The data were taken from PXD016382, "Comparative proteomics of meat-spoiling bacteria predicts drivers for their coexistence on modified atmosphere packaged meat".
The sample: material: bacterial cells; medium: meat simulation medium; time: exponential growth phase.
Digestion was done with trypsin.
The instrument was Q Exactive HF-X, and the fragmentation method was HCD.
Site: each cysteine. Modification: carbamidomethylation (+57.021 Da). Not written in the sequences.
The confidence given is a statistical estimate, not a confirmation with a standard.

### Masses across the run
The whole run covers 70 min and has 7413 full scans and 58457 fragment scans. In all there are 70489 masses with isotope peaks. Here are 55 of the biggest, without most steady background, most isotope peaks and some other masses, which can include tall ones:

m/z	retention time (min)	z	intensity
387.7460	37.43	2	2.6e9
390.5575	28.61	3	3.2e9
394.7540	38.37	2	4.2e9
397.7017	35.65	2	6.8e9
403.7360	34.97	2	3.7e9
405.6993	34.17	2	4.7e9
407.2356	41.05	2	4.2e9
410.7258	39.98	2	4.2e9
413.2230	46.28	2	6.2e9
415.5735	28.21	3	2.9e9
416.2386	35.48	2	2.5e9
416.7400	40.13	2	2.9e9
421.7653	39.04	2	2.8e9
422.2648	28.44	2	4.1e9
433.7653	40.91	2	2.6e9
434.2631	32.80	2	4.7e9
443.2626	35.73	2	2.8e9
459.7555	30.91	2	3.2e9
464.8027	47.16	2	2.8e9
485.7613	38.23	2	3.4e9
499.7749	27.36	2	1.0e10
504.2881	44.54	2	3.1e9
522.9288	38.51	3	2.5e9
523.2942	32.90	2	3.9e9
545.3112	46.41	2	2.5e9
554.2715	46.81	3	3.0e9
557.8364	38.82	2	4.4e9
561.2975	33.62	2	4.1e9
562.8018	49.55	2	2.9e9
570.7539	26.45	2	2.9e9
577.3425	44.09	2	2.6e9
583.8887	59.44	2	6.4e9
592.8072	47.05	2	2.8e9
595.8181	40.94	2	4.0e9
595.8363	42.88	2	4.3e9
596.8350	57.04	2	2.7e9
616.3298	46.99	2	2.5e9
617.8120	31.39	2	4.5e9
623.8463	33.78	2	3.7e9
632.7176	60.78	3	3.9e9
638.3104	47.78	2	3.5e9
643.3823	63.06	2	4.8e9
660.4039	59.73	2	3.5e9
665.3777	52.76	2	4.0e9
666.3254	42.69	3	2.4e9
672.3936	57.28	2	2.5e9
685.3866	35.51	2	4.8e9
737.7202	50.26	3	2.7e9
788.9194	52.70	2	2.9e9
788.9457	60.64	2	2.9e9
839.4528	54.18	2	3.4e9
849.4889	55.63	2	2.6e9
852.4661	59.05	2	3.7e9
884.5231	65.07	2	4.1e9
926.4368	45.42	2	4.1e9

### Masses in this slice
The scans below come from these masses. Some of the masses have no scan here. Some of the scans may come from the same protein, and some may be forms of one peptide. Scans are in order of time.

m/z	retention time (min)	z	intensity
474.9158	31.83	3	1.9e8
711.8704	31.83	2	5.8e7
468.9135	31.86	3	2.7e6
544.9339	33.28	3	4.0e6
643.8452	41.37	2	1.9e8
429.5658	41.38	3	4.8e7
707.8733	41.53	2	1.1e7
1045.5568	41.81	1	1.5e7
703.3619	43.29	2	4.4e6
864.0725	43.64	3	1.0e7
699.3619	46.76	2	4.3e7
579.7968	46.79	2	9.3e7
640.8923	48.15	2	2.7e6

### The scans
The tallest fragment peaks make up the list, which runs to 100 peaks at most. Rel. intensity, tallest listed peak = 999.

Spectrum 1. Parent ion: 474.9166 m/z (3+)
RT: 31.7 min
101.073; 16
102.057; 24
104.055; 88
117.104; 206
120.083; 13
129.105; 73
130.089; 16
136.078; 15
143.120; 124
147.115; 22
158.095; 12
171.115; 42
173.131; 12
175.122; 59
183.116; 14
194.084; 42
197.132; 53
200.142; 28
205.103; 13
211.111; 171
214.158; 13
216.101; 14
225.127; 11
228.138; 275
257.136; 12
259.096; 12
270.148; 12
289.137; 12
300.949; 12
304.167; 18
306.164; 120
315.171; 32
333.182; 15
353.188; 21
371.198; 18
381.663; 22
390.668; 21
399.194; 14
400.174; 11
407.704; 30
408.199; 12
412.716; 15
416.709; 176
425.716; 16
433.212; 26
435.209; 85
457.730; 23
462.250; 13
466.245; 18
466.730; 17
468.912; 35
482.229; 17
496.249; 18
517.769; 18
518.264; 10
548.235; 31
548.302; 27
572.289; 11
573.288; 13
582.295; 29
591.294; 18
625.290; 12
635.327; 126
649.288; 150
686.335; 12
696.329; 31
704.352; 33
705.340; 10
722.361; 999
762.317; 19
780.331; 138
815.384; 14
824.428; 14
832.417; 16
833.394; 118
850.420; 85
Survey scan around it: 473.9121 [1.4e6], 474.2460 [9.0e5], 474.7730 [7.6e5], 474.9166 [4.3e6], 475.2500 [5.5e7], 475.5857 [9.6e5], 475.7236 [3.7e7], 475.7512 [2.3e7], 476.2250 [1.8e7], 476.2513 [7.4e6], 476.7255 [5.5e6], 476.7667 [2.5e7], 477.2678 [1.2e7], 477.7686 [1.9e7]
Candidates:
1. QLEEVKAEYGEK (very likely)
From: Putative hemin transport system permease protein HrtB (BTBSAS_10223, A0A1D2KZ04)
Peak assignments:
147.12 → y(1)
333.18 → y(3)
496.25 → y(4)
625.29 → y(5)
696.33 → y(6)
824.43 → y(7)
412.72 → y(7)^2
462.25 → y(8)^2
591.29 → y(10)^2
371.20 → b(3)
129.11 → y(1)-18
130.09 → y(1)-17
315.17 → y(3)-18
517.77 → y(9)-18^2
518.26 → y(9)-17^2
225.13 → b(2)-17
353.19 → b(3)-18
482.23 → b(4)-18
101.07 → a(1)
214.16 → a(2)
468.91 → parent-18^3
102.06 → imm E
136.08 → imm Y
Likely interfering peptide: VQSSIEMR [z=2] - y(1) 175.12, b(2) 228.14, y(2) 306.16, y(3) 435.21, y(5) 635.33, y(6) 722.36, y(7) 850.42

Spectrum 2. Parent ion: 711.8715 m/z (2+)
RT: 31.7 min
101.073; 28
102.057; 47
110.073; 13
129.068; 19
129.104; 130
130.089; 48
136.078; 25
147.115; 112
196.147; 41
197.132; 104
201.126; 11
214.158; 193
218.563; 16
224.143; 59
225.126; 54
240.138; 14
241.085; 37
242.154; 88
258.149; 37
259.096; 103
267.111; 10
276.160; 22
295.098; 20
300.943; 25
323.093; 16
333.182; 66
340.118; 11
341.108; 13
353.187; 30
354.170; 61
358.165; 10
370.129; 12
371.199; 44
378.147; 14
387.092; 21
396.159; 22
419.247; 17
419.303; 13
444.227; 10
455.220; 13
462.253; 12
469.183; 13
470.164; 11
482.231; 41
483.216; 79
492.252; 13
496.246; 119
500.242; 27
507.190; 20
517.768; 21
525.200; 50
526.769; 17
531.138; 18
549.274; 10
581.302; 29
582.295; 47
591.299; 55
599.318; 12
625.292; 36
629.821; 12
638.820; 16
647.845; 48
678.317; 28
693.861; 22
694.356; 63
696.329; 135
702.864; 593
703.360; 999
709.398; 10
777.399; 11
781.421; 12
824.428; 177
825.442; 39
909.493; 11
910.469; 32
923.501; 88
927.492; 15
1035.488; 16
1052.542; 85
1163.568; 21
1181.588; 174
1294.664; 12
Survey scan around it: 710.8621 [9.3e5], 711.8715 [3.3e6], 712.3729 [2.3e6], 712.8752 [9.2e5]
The same neutral mass as scan 1, at another charge and at about the same time. Recurring here: that scan's y(1), y(3), y(4), y(5), y(6), y(7), y(8)^2 and y(10)^2.
Candidates:
1. QLEEVKAEYGEK (near certain)
From: Putative hemin transport system permease protein HrtB (BTBSAS_10223, A0A1D2KZ04)
Peak assignments:
147.12 → y(1)
276.16 → y(2)
333.18 → y(3)
496.25 → y(4)
625.29 → y(5)
696.33 → y(6)
824.43 → y(7)
923.50 → y(8)
462.25 → y(8)^2
1052.54 → y(9)
526.77 → y(9)^2
1181.59 → y(10)
591.30 → y(10)^2
1294.66 → y(11)
647.85 → y(11)^2
242.15 → b(2)
371.20 → b(3)
500.24 → b(4)
599.32 → b(5)
927.49 → b(8)
638.82 → b(11)^2
129.10 → y(1)-18
130.09 → y(1)-17
258.15 → y(2)-18
678.32 → y(6)-18
517.77 → y(9)-18^2
1163.57 → y(10)-18
224.14 → b(2)-18
225.13 → b(2)-17
353.19 → b(3)-18
354.17 → b(3)-17
482.23 → b(4)-18
483.22 → b(4)-17
581.30 → b(5)-18
709.40 → b(6)-18
781.42 → b(7)-17
910.47 → b(8)-17
101.07 → a(1)
214.16 → a(2)
702.86 → parent-18^2
703.36 → parent-17^2
241.09 → EE-18 internal
259.10 → EE internal
358.17 → EEV internal
492.25 → KAEY internal
102.06 → imm E
136.08 → imm Y

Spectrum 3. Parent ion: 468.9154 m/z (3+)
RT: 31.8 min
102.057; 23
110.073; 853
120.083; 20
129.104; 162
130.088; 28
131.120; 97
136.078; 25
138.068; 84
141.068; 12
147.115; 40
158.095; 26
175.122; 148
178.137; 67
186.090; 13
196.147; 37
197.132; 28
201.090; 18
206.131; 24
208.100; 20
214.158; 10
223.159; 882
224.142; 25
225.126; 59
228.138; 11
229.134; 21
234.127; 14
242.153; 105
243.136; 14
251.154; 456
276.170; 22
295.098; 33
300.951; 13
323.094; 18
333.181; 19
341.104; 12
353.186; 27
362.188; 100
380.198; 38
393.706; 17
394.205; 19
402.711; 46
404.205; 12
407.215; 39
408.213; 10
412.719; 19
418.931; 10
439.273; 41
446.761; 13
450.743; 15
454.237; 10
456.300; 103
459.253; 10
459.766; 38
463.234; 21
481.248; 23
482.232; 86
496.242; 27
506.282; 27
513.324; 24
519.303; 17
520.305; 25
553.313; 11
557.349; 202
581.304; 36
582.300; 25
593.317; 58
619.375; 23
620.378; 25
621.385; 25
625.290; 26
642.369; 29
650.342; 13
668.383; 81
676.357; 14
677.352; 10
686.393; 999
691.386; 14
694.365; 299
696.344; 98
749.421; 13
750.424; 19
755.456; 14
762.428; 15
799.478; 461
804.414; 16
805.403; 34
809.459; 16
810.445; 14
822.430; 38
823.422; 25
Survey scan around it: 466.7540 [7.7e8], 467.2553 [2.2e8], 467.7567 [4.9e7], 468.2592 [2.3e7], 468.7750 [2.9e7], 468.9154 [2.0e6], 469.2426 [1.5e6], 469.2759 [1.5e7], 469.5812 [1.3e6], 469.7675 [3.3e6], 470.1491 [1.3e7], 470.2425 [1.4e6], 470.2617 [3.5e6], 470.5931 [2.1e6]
Candidates:
1. QLE[-18.0106]EVKAEYGEK (long shot)
2. QLEE[-18.0106]VKAEYGEK (long shot)
From: Putative hemin transport system permease protein HrtB (BTBSAS_10223, A0A1D2KZ04), if the peptide is right
Peak assignments (first sequence):
147.12 → y(1)
333.18 → y(3)
496.24 → y(4)
625.29 → y(5)
412.72 → y(7)^2
582.30 → y(10)^2
242.15 → b(2)
353.19 → b(3)
482.23 → b(4)
581.30 → b(5)
129.10 → y(1)-18
130.09 → y(1)-17
404.21 → y(7)-17^2
224.14 → b(2)-18
225.13 → b(2)-17
691.39 → b(6)-18
762.43 → b(7)-18
214.16 → a(2)
454.24 → a(4)
463.23 → parent-17^3
102.06 → imm E
136.08 → imm Y

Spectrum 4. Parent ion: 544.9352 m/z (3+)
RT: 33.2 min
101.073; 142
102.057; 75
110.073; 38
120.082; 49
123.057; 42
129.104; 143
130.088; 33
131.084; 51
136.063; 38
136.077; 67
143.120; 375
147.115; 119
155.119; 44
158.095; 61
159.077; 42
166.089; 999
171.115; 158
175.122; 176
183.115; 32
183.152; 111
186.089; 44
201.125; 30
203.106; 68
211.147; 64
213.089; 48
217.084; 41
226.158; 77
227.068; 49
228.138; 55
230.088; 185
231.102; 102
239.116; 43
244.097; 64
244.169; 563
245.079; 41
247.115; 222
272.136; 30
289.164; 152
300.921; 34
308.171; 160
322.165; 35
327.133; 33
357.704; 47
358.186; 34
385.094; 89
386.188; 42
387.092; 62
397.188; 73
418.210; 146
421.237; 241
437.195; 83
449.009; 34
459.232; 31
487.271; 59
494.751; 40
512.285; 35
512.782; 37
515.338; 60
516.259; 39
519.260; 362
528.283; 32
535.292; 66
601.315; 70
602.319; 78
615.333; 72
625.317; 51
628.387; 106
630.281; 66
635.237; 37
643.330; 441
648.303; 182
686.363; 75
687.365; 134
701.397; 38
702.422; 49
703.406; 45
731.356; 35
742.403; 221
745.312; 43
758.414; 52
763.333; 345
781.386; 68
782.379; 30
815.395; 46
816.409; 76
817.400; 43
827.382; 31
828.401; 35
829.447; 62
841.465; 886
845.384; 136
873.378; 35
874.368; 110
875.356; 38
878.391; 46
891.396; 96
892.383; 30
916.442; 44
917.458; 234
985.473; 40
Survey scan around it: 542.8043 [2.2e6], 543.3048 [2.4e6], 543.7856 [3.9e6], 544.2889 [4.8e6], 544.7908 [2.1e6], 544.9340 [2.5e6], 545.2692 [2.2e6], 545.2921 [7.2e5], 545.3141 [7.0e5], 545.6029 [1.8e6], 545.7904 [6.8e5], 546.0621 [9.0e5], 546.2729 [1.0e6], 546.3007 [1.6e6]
Candidates:
1. SATHFVVQDETENR (near certain)
From: Putative hemin transport system permease protein HrtB (BTBSAS_10223, A0A1D2KZ04)
Peak assignments:
175.12 → y(1)
289.16 → y(2)
418.21 → y(3)
519.26 → y(4)
648.30 → y(5)
763.33 → y(6)
891.40 → y(7)
159.08 → b(2)
397.19 → b(4)
643.33 → b(6)
322.17 → b(6)^2
742.40 → b(7)
985.47 → b(9)
158.10 → y(1)-17
272.14 → y(2)-17
630.28 → y(5)-18
745.31 → y(6)-18
873.38 → y(7)-18
874.37 → y(7)-17
437.20 → y(7)-18^2
625.32 → b(6)-18
131.08 → a(2)
615.33 → a(6)
386.19 → THF internal
101.07 → imm Q
102.06 → imm E
110.07 → imm H
120.08 → imm F

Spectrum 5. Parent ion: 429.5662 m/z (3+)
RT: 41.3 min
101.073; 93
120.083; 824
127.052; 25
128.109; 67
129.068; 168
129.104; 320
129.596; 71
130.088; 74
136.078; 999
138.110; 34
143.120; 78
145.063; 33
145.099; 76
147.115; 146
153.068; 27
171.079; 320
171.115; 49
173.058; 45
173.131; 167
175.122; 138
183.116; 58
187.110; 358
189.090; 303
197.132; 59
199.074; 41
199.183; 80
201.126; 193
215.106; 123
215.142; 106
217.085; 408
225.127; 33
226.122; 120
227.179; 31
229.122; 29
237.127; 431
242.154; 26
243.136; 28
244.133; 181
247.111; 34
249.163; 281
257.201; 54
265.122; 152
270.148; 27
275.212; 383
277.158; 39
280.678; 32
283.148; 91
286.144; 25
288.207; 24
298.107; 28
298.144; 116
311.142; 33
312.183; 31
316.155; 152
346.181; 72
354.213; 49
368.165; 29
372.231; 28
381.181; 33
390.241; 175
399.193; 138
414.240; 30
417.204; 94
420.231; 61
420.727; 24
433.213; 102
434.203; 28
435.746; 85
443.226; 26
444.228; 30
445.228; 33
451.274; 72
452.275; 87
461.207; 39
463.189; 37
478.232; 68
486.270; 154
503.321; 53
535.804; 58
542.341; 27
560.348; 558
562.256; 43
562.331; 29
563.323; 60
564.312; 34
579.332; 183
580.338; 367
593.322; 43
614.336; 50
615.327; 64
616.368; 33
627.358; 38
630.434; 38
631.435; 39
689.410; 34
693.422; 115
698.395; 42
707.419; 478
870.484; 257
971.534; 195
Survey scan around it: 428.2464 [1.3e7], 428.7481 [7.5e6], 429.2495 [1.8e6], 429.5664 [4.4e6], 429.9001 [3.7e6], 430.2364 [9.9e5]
Candidates:
1. TDVTYFGIDKK (near certain)
From: Putative hemin transport system permease protein HrtB (BTBSAS_10223, A0A1D2KZ04)
Peak assignments:
147.12 → y(1)
275.21 → y(2)
138.11 → y(2)^2
390.24 → y(3)
503.32 → y(4)
560.35 → y(5)
280.68 → y(5)^2
707.42 → y(6)
354.21 → y(6)^2
870.48 → y(7)
435.75 → y(7)^2
971.53 → y(8)
486.27 → y(8)^2
535.80 → y(9)^2
593.32 → y(10)^2
217.09 → b(2)
316.16 → b(3)
417.20 → b(4)
129.10 → y(1)-18
130.09 → y(1)-17
257.20 → y(2)-18
129.60 → y(2)-17^2
372.23 → y(3)-18
187.11 → y(3)-17^2
542.34 → y(5)-18
689.41 → y(6)-18
199.07 → b(2)-18
298.14 → b(3)-18
399.19 → b(4)-18
562.26 → b(5)-18
189.09 → a(2)
143.12 → GI-28 internal
171.12 → GI internal
173.13 → VT-28 internal
183.12 → VT-18 internal
201.13 → VT internal
215.11 → DV internal
229.12 → ID internal
237.13 → TY-28 internal
244.13 → DK internal
247.11 → TY-18 internal
265.12 → TY internal
283.15 → YF-28 internal
286.14 → GID internal
311.14 → YF internal
368.17 → YFG internal
414.24 → GIDK internal
433.21 → FGID internal
120.08 → imm F
136.08 → imm Y

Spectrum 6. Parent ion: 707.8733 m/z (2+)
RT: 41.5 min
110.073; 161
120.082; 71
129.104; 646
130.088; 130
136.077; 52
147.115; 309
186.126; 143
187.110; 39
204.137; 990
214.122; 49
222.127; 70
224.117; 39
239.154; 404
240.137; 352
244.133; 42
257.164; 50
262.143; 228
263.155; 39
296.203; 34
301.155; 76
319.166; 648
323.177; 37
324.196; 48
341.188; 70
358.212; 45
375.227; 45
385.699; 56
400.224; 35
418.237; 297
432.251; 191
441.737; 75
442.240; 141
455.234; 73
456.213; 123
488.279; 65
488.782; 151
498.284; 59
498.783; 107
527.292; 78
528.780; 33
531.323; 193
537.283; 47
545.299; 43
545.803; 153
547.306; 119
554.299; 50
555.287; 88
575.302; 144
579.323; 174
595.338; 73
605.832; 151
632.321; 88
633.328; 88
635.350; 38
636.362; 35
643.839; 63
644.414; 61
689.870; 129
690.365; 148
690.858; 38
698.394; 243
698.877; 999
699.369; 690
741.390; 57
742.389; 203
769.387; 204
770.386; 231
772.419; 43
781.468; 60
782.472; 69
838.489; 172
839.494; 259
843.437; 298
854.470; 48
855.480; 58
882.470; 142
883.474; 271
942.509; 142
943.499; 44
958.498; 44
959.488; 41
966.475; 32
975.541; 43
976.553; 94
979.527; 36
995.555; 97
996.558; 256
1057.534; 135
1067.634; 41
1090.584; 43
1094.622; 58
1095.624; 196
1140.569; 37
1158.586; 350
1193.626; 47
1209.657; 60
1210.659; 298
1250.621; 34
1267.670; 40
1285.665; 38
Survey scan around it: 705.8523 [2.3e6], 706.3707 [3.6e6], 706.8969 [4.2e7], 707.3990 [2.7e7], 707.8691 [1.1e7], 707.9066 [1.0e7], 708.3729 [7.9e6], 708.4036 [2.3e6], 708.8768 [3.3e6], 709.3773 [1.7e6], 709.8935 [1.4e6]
Candidates:
1. QKTDVTYFGIDK (near certain)
From: Putative hemin transport system permease protein HrtB (BTBSAS_10223, A0A1D2KZ04)
Peak assignments:
147.12 → y(1)
262.14 → y(2)
375.23 → y(3)
432.25 → y(4)
579.32 → y(5)
742.39 → y(6)
843.44 → y(7)
942.51 → y(8)
1057.53 → y(9)
1158.59 → y(10)
643.84 → y(11)^2
257.16 → b(2)
358.21 → b(3)
129.10 → y(1)-18
130.09 → y(1)-17
244.13 → y(2)-18
1140.57 → y(10)-18
239.15 → b(2)-18
240.14 → b(2)-17
341.19 → b(3)-17
455.23 → b(4)-18
456.21 → b(4)-17
554.30 → b(5)-18
555.29 → b(5)-17
966.48 → b(8)-17
1250.62 → b(11)-18
698.88 → parent-18^2
699.37 → parent-17^2
120.08 → imm F
136.08 → imm Y

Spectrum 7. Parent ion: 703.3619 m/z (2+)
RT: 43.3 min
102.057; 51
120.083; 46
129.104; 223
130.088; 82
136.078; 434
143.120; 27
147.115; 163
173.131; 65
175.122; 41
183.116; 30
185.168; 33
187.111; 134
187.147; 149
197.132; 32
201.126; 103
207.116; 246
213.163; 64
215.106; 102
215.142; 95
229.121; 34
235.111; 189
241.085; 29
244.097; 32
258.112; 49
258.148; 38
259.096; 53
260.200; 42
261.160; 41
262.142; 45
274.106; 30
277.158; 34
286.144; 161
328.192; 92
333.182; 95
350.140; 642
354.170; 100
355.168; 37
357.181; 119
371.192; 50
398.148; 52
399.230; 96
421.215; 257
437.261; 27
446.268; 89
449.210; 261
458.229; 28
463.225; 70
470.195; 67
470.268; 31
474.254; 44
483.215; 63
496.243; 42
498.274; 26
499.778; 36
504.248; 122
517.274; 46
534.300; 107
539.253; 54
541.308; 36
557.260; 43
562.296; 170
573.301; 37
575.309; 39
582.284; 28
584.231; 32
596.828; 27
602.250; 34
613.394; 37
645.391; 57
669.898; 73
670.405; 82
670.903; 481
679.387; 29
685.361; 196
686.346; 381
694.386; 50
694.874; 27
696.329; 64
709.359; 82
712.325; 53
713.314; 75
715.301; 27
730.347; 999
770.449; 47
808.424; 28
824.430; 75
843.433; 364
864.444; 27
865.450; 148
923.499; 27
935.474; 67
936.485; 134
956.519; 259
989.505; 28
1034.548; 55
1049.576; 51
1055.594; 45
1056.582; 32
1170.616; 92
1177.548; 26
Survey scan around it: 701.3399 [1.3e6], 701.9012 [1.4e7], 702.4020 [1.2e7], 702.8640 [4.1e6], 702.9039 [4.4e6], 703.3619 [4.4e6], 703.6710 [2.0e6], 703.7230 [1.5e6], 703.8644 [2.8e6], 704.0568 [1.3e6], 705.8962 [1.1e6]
Candidates:
1. YADVIIPEGGENK with an M+1 precursor (very likely)
Peak assignments:
147.12 → y(1)
261.16 → y(2)
504.25 → y(5)
730.35 → y(7)
843.43 → y(8)
956.52 → y(9)
1055.59 → y(10)
1170.62 → y(11)
235.11 → b(2)
350.14 → b(3)
449.21 → b(4)
562.30 → b(5)
129.10 → y(1)-18
130.09 → y(1)-17
713.31 → y(7)-17
207.12 → a(2)
421.22 → a(4)
534.30 → a(5)
185.17 → VI-28 internal
213.16 → VI internal
244.10 → EN internal
328.19 → DVI internal
399.23 → ADVI internal
470.20 → PEGGE internal
102.06 → imm E
136.08 → imm Y
Likely interfering peptide: DVAALAGVSTSTASR [z=2] - y(1) 175.12, b(2) 215.11, b(3) 286.14, b(4) 357.18, b(5) 470.27, b(6) 541.31, y(7) 709.36, y(8) 808.42, y(9) 865.45, y(10) 936.49, y(11) 1049.58

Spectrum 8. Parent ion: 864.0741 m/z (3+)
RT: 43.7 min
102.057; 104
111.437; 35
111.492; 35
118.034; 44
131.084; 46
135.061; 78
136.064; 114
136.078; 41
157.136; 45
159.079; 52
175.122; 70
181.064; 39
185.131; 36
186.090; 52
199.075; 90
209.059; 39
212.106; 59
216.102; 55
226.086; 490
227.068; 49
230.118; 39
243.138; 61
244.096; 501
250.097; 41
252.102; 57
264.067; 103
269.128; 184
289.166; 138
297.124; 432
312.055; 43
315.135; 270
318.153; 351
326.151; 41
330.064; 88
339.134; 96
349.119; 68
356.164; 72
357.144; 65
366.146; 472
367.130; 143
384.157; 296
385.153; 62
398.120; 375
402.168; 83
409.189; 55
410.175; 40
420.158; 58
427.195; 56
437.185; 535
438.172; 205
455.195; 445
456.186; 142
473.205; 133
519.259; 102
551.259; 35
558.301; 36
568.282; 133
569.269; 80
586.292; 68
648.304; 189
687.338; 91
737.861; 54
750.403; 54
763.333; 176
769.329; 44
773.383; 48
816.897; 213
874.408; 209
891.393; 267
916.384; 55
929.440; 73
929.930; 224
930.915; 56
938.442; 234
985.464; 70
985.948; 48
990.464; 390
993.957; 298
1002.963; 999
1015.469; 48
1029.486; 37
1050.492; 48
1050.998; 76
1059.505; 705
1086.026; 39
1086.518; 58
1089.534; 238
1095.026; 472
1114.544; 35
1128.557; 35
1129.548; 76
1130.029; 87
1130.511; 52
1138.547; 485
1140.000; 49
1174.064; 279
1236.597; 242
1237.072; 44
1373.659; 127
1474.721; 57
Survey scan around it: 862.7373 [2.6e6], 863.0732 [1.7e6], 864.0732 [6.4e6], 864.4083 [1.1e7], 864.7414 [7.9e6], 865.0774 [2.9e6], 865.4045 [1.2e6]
Against scan 4, the neutral mass is about 957.42 Da heavier. Shared peaks include scan 4's y(1), y(2), y(4), y(5), y(6) and y(7).
Candidates:
1. ENASAIEQDSATHFVVQDETENR (near certain)
From: Putative hemin transport system permease protein HrtB (BTBSAS_10223, A0A1D2KZ04)
Peak assignments:
175.12 → y(1)
289.17 → y(2)
519.26 → y(4)
648.30 → y(5)
763.33 → y(6)
891.39 → y(7)
990.46 → y(8)
1089.53 → y(9)
1236.60 → y(10)
1373.66 → y(11)
687.34 → y(11)^2
1474.72 → y(12)
737.86 → y(12)^2
773.38 → y(13)^2
816.90 → y(14)^2
874.41 → y(15)^2
938.44 → y(16)^2
1002.96 → y(17)^2
1059.51 → y(18)^2
1095.03 → y(19)^2
1138.55 → y(20)^2
1174.06 → y(21)^2
244.10 → b(2)
315.14 → b(3)
402.17 → b(4)
473.21 → b(5)
586.29 → b(6)
929.44 → y(16)-18^2
929.93 → y(16)-17^2
993.96 → y(17)-18^2
1050.49 → y(18)-18^2
1051.00 → y(18)-17^2
1086.03 → y(19)-18^2
1086.52 → y(19)-17^2
1130.03 → y(20)-17^2
226.09 → b(2)-18
227.07 → b(2)-17
297.12 → b(3)-18
384.16 → b(4)-18
455.20 → b(5)-18
568.28 → b(6)-18
569.27 → b(6)-17
102.06 → a(1)
216.10 → a(2)
558.30 → a(6)
131.08 → AS-28 internal
157.14 → AI-28 internal
159.08 → AS internal
185.13 → AI internal
186.09 → NA internal
212.11 → ASA-18 internal
230.12 → ASA internal
243.14 → IE internal

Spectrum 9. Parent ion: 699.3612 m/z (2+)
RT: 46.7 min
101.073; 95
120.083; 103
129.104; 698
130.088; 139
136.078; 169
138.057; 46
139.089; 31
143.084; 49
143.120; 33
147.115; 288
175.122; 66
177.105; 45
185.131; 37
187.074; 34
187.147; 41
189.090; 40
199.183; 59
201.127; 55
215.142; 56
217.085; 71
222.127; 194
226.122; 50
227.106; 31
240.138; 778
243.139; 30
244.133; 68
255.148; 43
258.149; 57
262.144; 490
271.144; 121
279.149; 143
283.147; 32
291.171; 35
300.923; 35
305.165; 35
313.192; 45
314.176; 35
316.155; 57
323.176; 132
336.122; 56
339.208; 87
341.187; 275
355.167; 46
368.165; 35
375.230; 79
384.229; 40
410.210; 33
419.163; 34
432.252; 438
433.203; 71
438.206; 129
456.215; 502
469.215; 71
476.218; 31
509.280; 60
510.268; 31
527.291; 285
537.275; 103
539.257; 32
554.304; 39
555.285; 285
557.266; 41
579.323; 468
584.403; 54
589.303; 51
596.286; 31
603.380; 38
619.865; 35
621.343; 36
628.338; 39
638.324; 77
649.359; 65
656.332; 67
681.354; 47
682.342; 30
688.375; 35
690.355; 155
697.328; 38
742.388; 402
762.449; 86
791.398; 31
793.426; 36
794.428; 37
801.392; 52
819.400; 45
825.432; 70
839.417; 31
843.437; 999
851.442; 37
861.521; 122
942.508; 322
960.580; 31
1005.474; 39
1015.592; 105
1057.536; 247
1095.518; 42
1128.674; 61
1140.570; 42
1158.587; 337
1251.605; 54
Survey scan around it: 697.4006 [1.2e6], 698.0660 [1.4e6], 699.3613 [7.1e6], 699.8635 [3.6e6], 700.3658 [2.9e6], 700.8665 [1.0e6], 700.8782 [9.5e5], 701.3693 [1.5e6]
Against scan 6, this peptide measures about 17.02 Da lighter. The peaks in common include that scan's y(3), y(4), y(5), y(6), y(7), y(8), y(9) and y(10). Shifted by that mass: that scan's b(2) to 240.14, b(3) to 341.19.
Candidates:
1. [-17.0265]-QKTDVTYFGIDK (near certain)
From: Putative hemin transport system permease protein HrtB (BTBSAS_10223, A0A1D2KZ04)
Peak assignments:
147.12 → y(1)
262.14 → y(2)
375.23 → y(3)
432.25 → y(4)
579.32 → y(5)
742.39 → y(6)
843.44 → y(7)
942.51 → y(8)
1057.54 → y(9)
1158.59 → y(10)
240.14 → b(2)
341.19 → b(3)
456.22 → b(4)
555.29 → b(5)
656.33 → b(6)
819.40 → b(7)
1251.61 → b(11)
129.10 → y(1)-18
130.09 → y(1)-17
244.13 → y(2)-18
825.43 → y(7)-18
1140.57 → y(10)-18
222.13 → b(2)-18
323.18 → b(3)-18
438.21 → b(4)-18
537.28 → b(5)-18
638.32 → b(6)-18
801.39 → b(7)-18
1005.47 → b(9)-18
313.19 → a(3)
527.29 → a(5)
628.34 → a(6)
690.36 → parent-18^2
189.09 → TD-28 internal
201.13 → VT internal
217.09 → TD internal
316.16 → TDV internal
368.17 → YFG internal
469.22 → TYFG internal
101.07 → imm Q
120.08 → imm F
136.08 → imm Y

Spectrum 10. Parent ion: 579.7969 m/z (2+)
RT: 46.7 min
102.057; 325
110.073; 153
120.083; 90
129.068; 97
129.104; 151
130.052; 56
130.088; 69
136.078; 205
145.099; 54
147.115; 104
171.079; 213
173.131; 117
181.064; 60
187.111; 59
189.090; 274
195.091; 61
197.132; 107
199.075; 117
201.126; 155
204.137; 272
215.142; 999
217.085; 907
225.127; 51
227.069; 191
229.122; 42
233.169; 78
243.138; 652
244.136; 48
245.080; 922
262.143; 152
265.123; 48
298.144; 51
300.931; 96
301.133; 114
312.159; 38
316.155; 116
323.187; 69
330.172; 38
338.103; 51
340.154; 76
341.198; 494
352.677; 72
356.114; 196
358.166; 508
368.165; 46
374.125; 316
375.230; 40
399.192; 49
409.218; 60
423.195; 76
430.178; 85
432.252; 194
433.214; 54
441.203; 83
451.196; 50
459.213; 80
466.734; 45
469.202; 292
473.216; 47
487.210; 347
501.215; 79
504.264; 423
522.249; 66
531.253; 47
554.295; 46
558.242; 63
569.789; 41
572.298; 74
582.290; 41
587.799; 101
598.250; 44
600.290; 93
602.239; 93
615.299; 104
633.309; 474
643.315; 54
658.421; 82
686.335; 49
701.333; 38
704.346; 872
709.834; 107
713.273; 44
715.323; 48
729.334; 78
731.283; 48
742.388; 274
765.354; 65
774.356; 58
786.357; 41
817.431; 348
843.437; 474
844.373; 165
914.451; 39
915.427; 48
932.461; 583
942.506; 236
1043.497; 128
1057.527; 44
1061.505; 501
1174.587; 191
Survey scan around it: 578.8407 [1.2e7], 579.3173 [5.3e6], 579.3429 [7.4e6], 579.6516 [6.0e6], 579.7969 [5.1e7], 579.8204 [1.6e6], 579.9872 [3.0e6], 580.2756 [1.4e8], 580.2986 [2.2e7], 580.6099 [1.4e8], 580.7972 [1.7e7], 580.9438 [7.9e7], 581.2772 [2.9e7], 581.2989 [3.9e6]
Relative to scan 5, this peptide measures about 128.10 Da lighter. The peaks in common include that scan's b(2), b(3) and y(1). Moved by the same mass: scan 5's y(3) to 262.14 (y(2) here), y(4) to 375.23 (y(3) here), y(5) to 432.25 (y(4) here), y(7) to 742.39 (y(6) here), y(8) to 843.44 (y(7) here).
Candidates:
1. TDVTYFGIDK (near certain)
From: Putative hemin transport system permease protein HrtB (BTBSAS_10223, A0A1D2KZ04)
Peak assignments:
147.12 → y(1)
262.14 → y(2)
375.23 → y(3)
432.25 → y(4)
742.39 → y(6)
843.44 → y(7)
942.51 → y(8)
1057.53 → y(9)
217.09 → b(2)
316.16 → b(3)
129.10 → y(1)-18
130.09 → y(1)-17
199.08 → b(2)-18
298.14 → b(3)-18
399.19 → b(4)-18
189.09 → a(2)
120.08 → imm F
136.08 → imm Y

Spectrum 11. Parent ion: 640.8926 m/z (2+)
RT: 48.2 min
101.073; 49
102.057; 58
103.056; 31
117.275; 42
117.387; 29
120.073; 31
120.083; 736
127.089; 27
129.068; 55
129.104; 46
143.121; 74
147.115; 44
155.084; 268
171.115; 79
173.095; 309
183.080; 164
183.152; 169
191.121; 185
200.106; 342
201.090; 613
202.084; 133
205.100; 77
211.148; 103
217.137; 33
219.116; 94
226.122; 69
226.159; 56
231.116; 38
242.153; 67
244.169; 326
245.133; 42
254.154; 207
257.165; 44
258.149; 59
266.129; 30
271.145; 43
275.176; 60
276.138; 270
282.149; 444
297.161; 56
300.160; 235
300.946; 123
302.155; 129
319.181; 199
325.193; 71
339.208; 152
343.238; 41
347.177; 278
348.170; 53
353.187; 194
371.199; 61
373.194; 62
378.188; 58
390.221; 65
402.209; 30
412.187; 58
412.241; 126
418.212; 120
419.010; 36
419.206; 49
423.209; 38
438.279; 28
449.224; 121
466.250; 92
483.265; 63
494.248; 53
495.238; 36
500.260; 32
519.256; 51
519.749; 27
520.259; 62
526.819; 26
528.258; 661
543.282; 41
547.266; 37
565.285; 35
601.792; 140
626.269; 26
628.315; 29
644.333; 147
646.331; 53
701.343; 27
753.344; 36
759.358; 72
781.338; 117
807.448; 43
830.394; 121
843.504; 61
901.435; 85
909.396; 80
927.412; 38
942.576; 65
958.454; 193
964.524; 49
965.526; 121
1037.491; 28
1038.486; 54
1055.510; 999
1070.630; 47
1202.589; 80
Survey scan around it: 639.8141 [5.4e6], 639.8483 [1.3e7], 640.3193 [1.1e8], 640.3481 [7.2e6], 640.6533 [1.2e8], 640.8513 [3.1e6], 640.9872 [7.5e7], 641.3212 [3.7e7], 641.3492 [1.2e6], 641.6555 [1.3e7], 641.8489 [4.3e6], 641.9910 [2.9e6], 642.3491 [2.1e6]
Candidates:
1. PLQVNTATIVPK (likely)
From: Putative hemin transport system permease protein HrtB (BTBSAS_10223, A0A1D2KZ04), if the peptide is right
Peak assignments:
147.12 → y(1)
244.17 → y(2)
343.24 → y(3)
843.50 → y(8)
942.58 → y(9)
1070.63 → y(10)
211.15 → b(2)
339.21 → b(3)
438.28 → b(4)
129.10 → y(1)-18
226.16 → y(2)-18
526.82 → y(10)-18^2
807.45 → b(8)-18
183.15 → a(2)
101.07 → imm Q

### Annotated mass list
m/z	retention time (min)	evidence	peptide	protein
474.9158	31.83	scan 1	QLEEVKAEYGEK	Putative hemin transport system permease protein HrtB (A0A1D2KZ04)
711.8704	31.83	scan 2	QLEEVKAEYGEK	Putative hemin transport system permease protein HrtB (A0A1D2KZ04)
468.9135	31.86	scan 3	QLE[-18.0106]EVKAEYGEK (only a guess)	Putative hemin transport system permease protein HrtB (A0A1D2KZ04), if the peptide is right
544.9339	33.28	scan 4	SATHFVVQDETENR	Putative hemin transport system permease protein HrtB (A0A1D2KZ04)
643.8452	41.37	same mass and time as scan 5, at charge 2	TDVTYFGIDKK	Putative hemin transport system permease protein HrtB (A0A1D2KZ04)
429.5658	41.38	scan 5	TDVTYFGIDKK	Putative hemin transport system permease protein HrtB (A0A1D2KZ04)
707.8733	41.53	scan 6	QKTDVTYFGIDK	Putative hemin transport system permease protein HrtB (A0A1D2KZ04)
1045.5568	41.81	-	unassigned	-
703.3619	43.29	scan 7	YADVIIPEGGENK with an M+1 precursor	-
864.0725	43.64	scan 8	ENASAIEQDSATHFVVQDETENR	Putative hemin transport system permease protein HrtB (A0A1D2KZ04)
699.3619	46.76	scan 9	[-17.0265]-QKTDVTYFGIDK	Putative hemin transport system permease protein HrtB (A0A1D2KZ04)
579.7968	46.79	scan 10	TDVTYFGIDK	Putative hemin transport system permease protein HrtB (A0A1D2KZ04)
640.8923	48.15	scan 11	PLQVNTATIVPK (uncertain)	Putative hemin transport system permease protein HrtB (A0A1D2KZ04), if the peptide is right

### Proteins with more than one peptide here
- Scans 1, 2, 4, 5, 6, 8, 9 and 10: 6 peptides of Putative hemin transport system permease protein HrtB (BTBSAS_10223, A0A1D2KZ04). These scans cover residues 42-64, 74-85 and 103-115 of its 363 residues. Scans 3 and 11 may belong here too.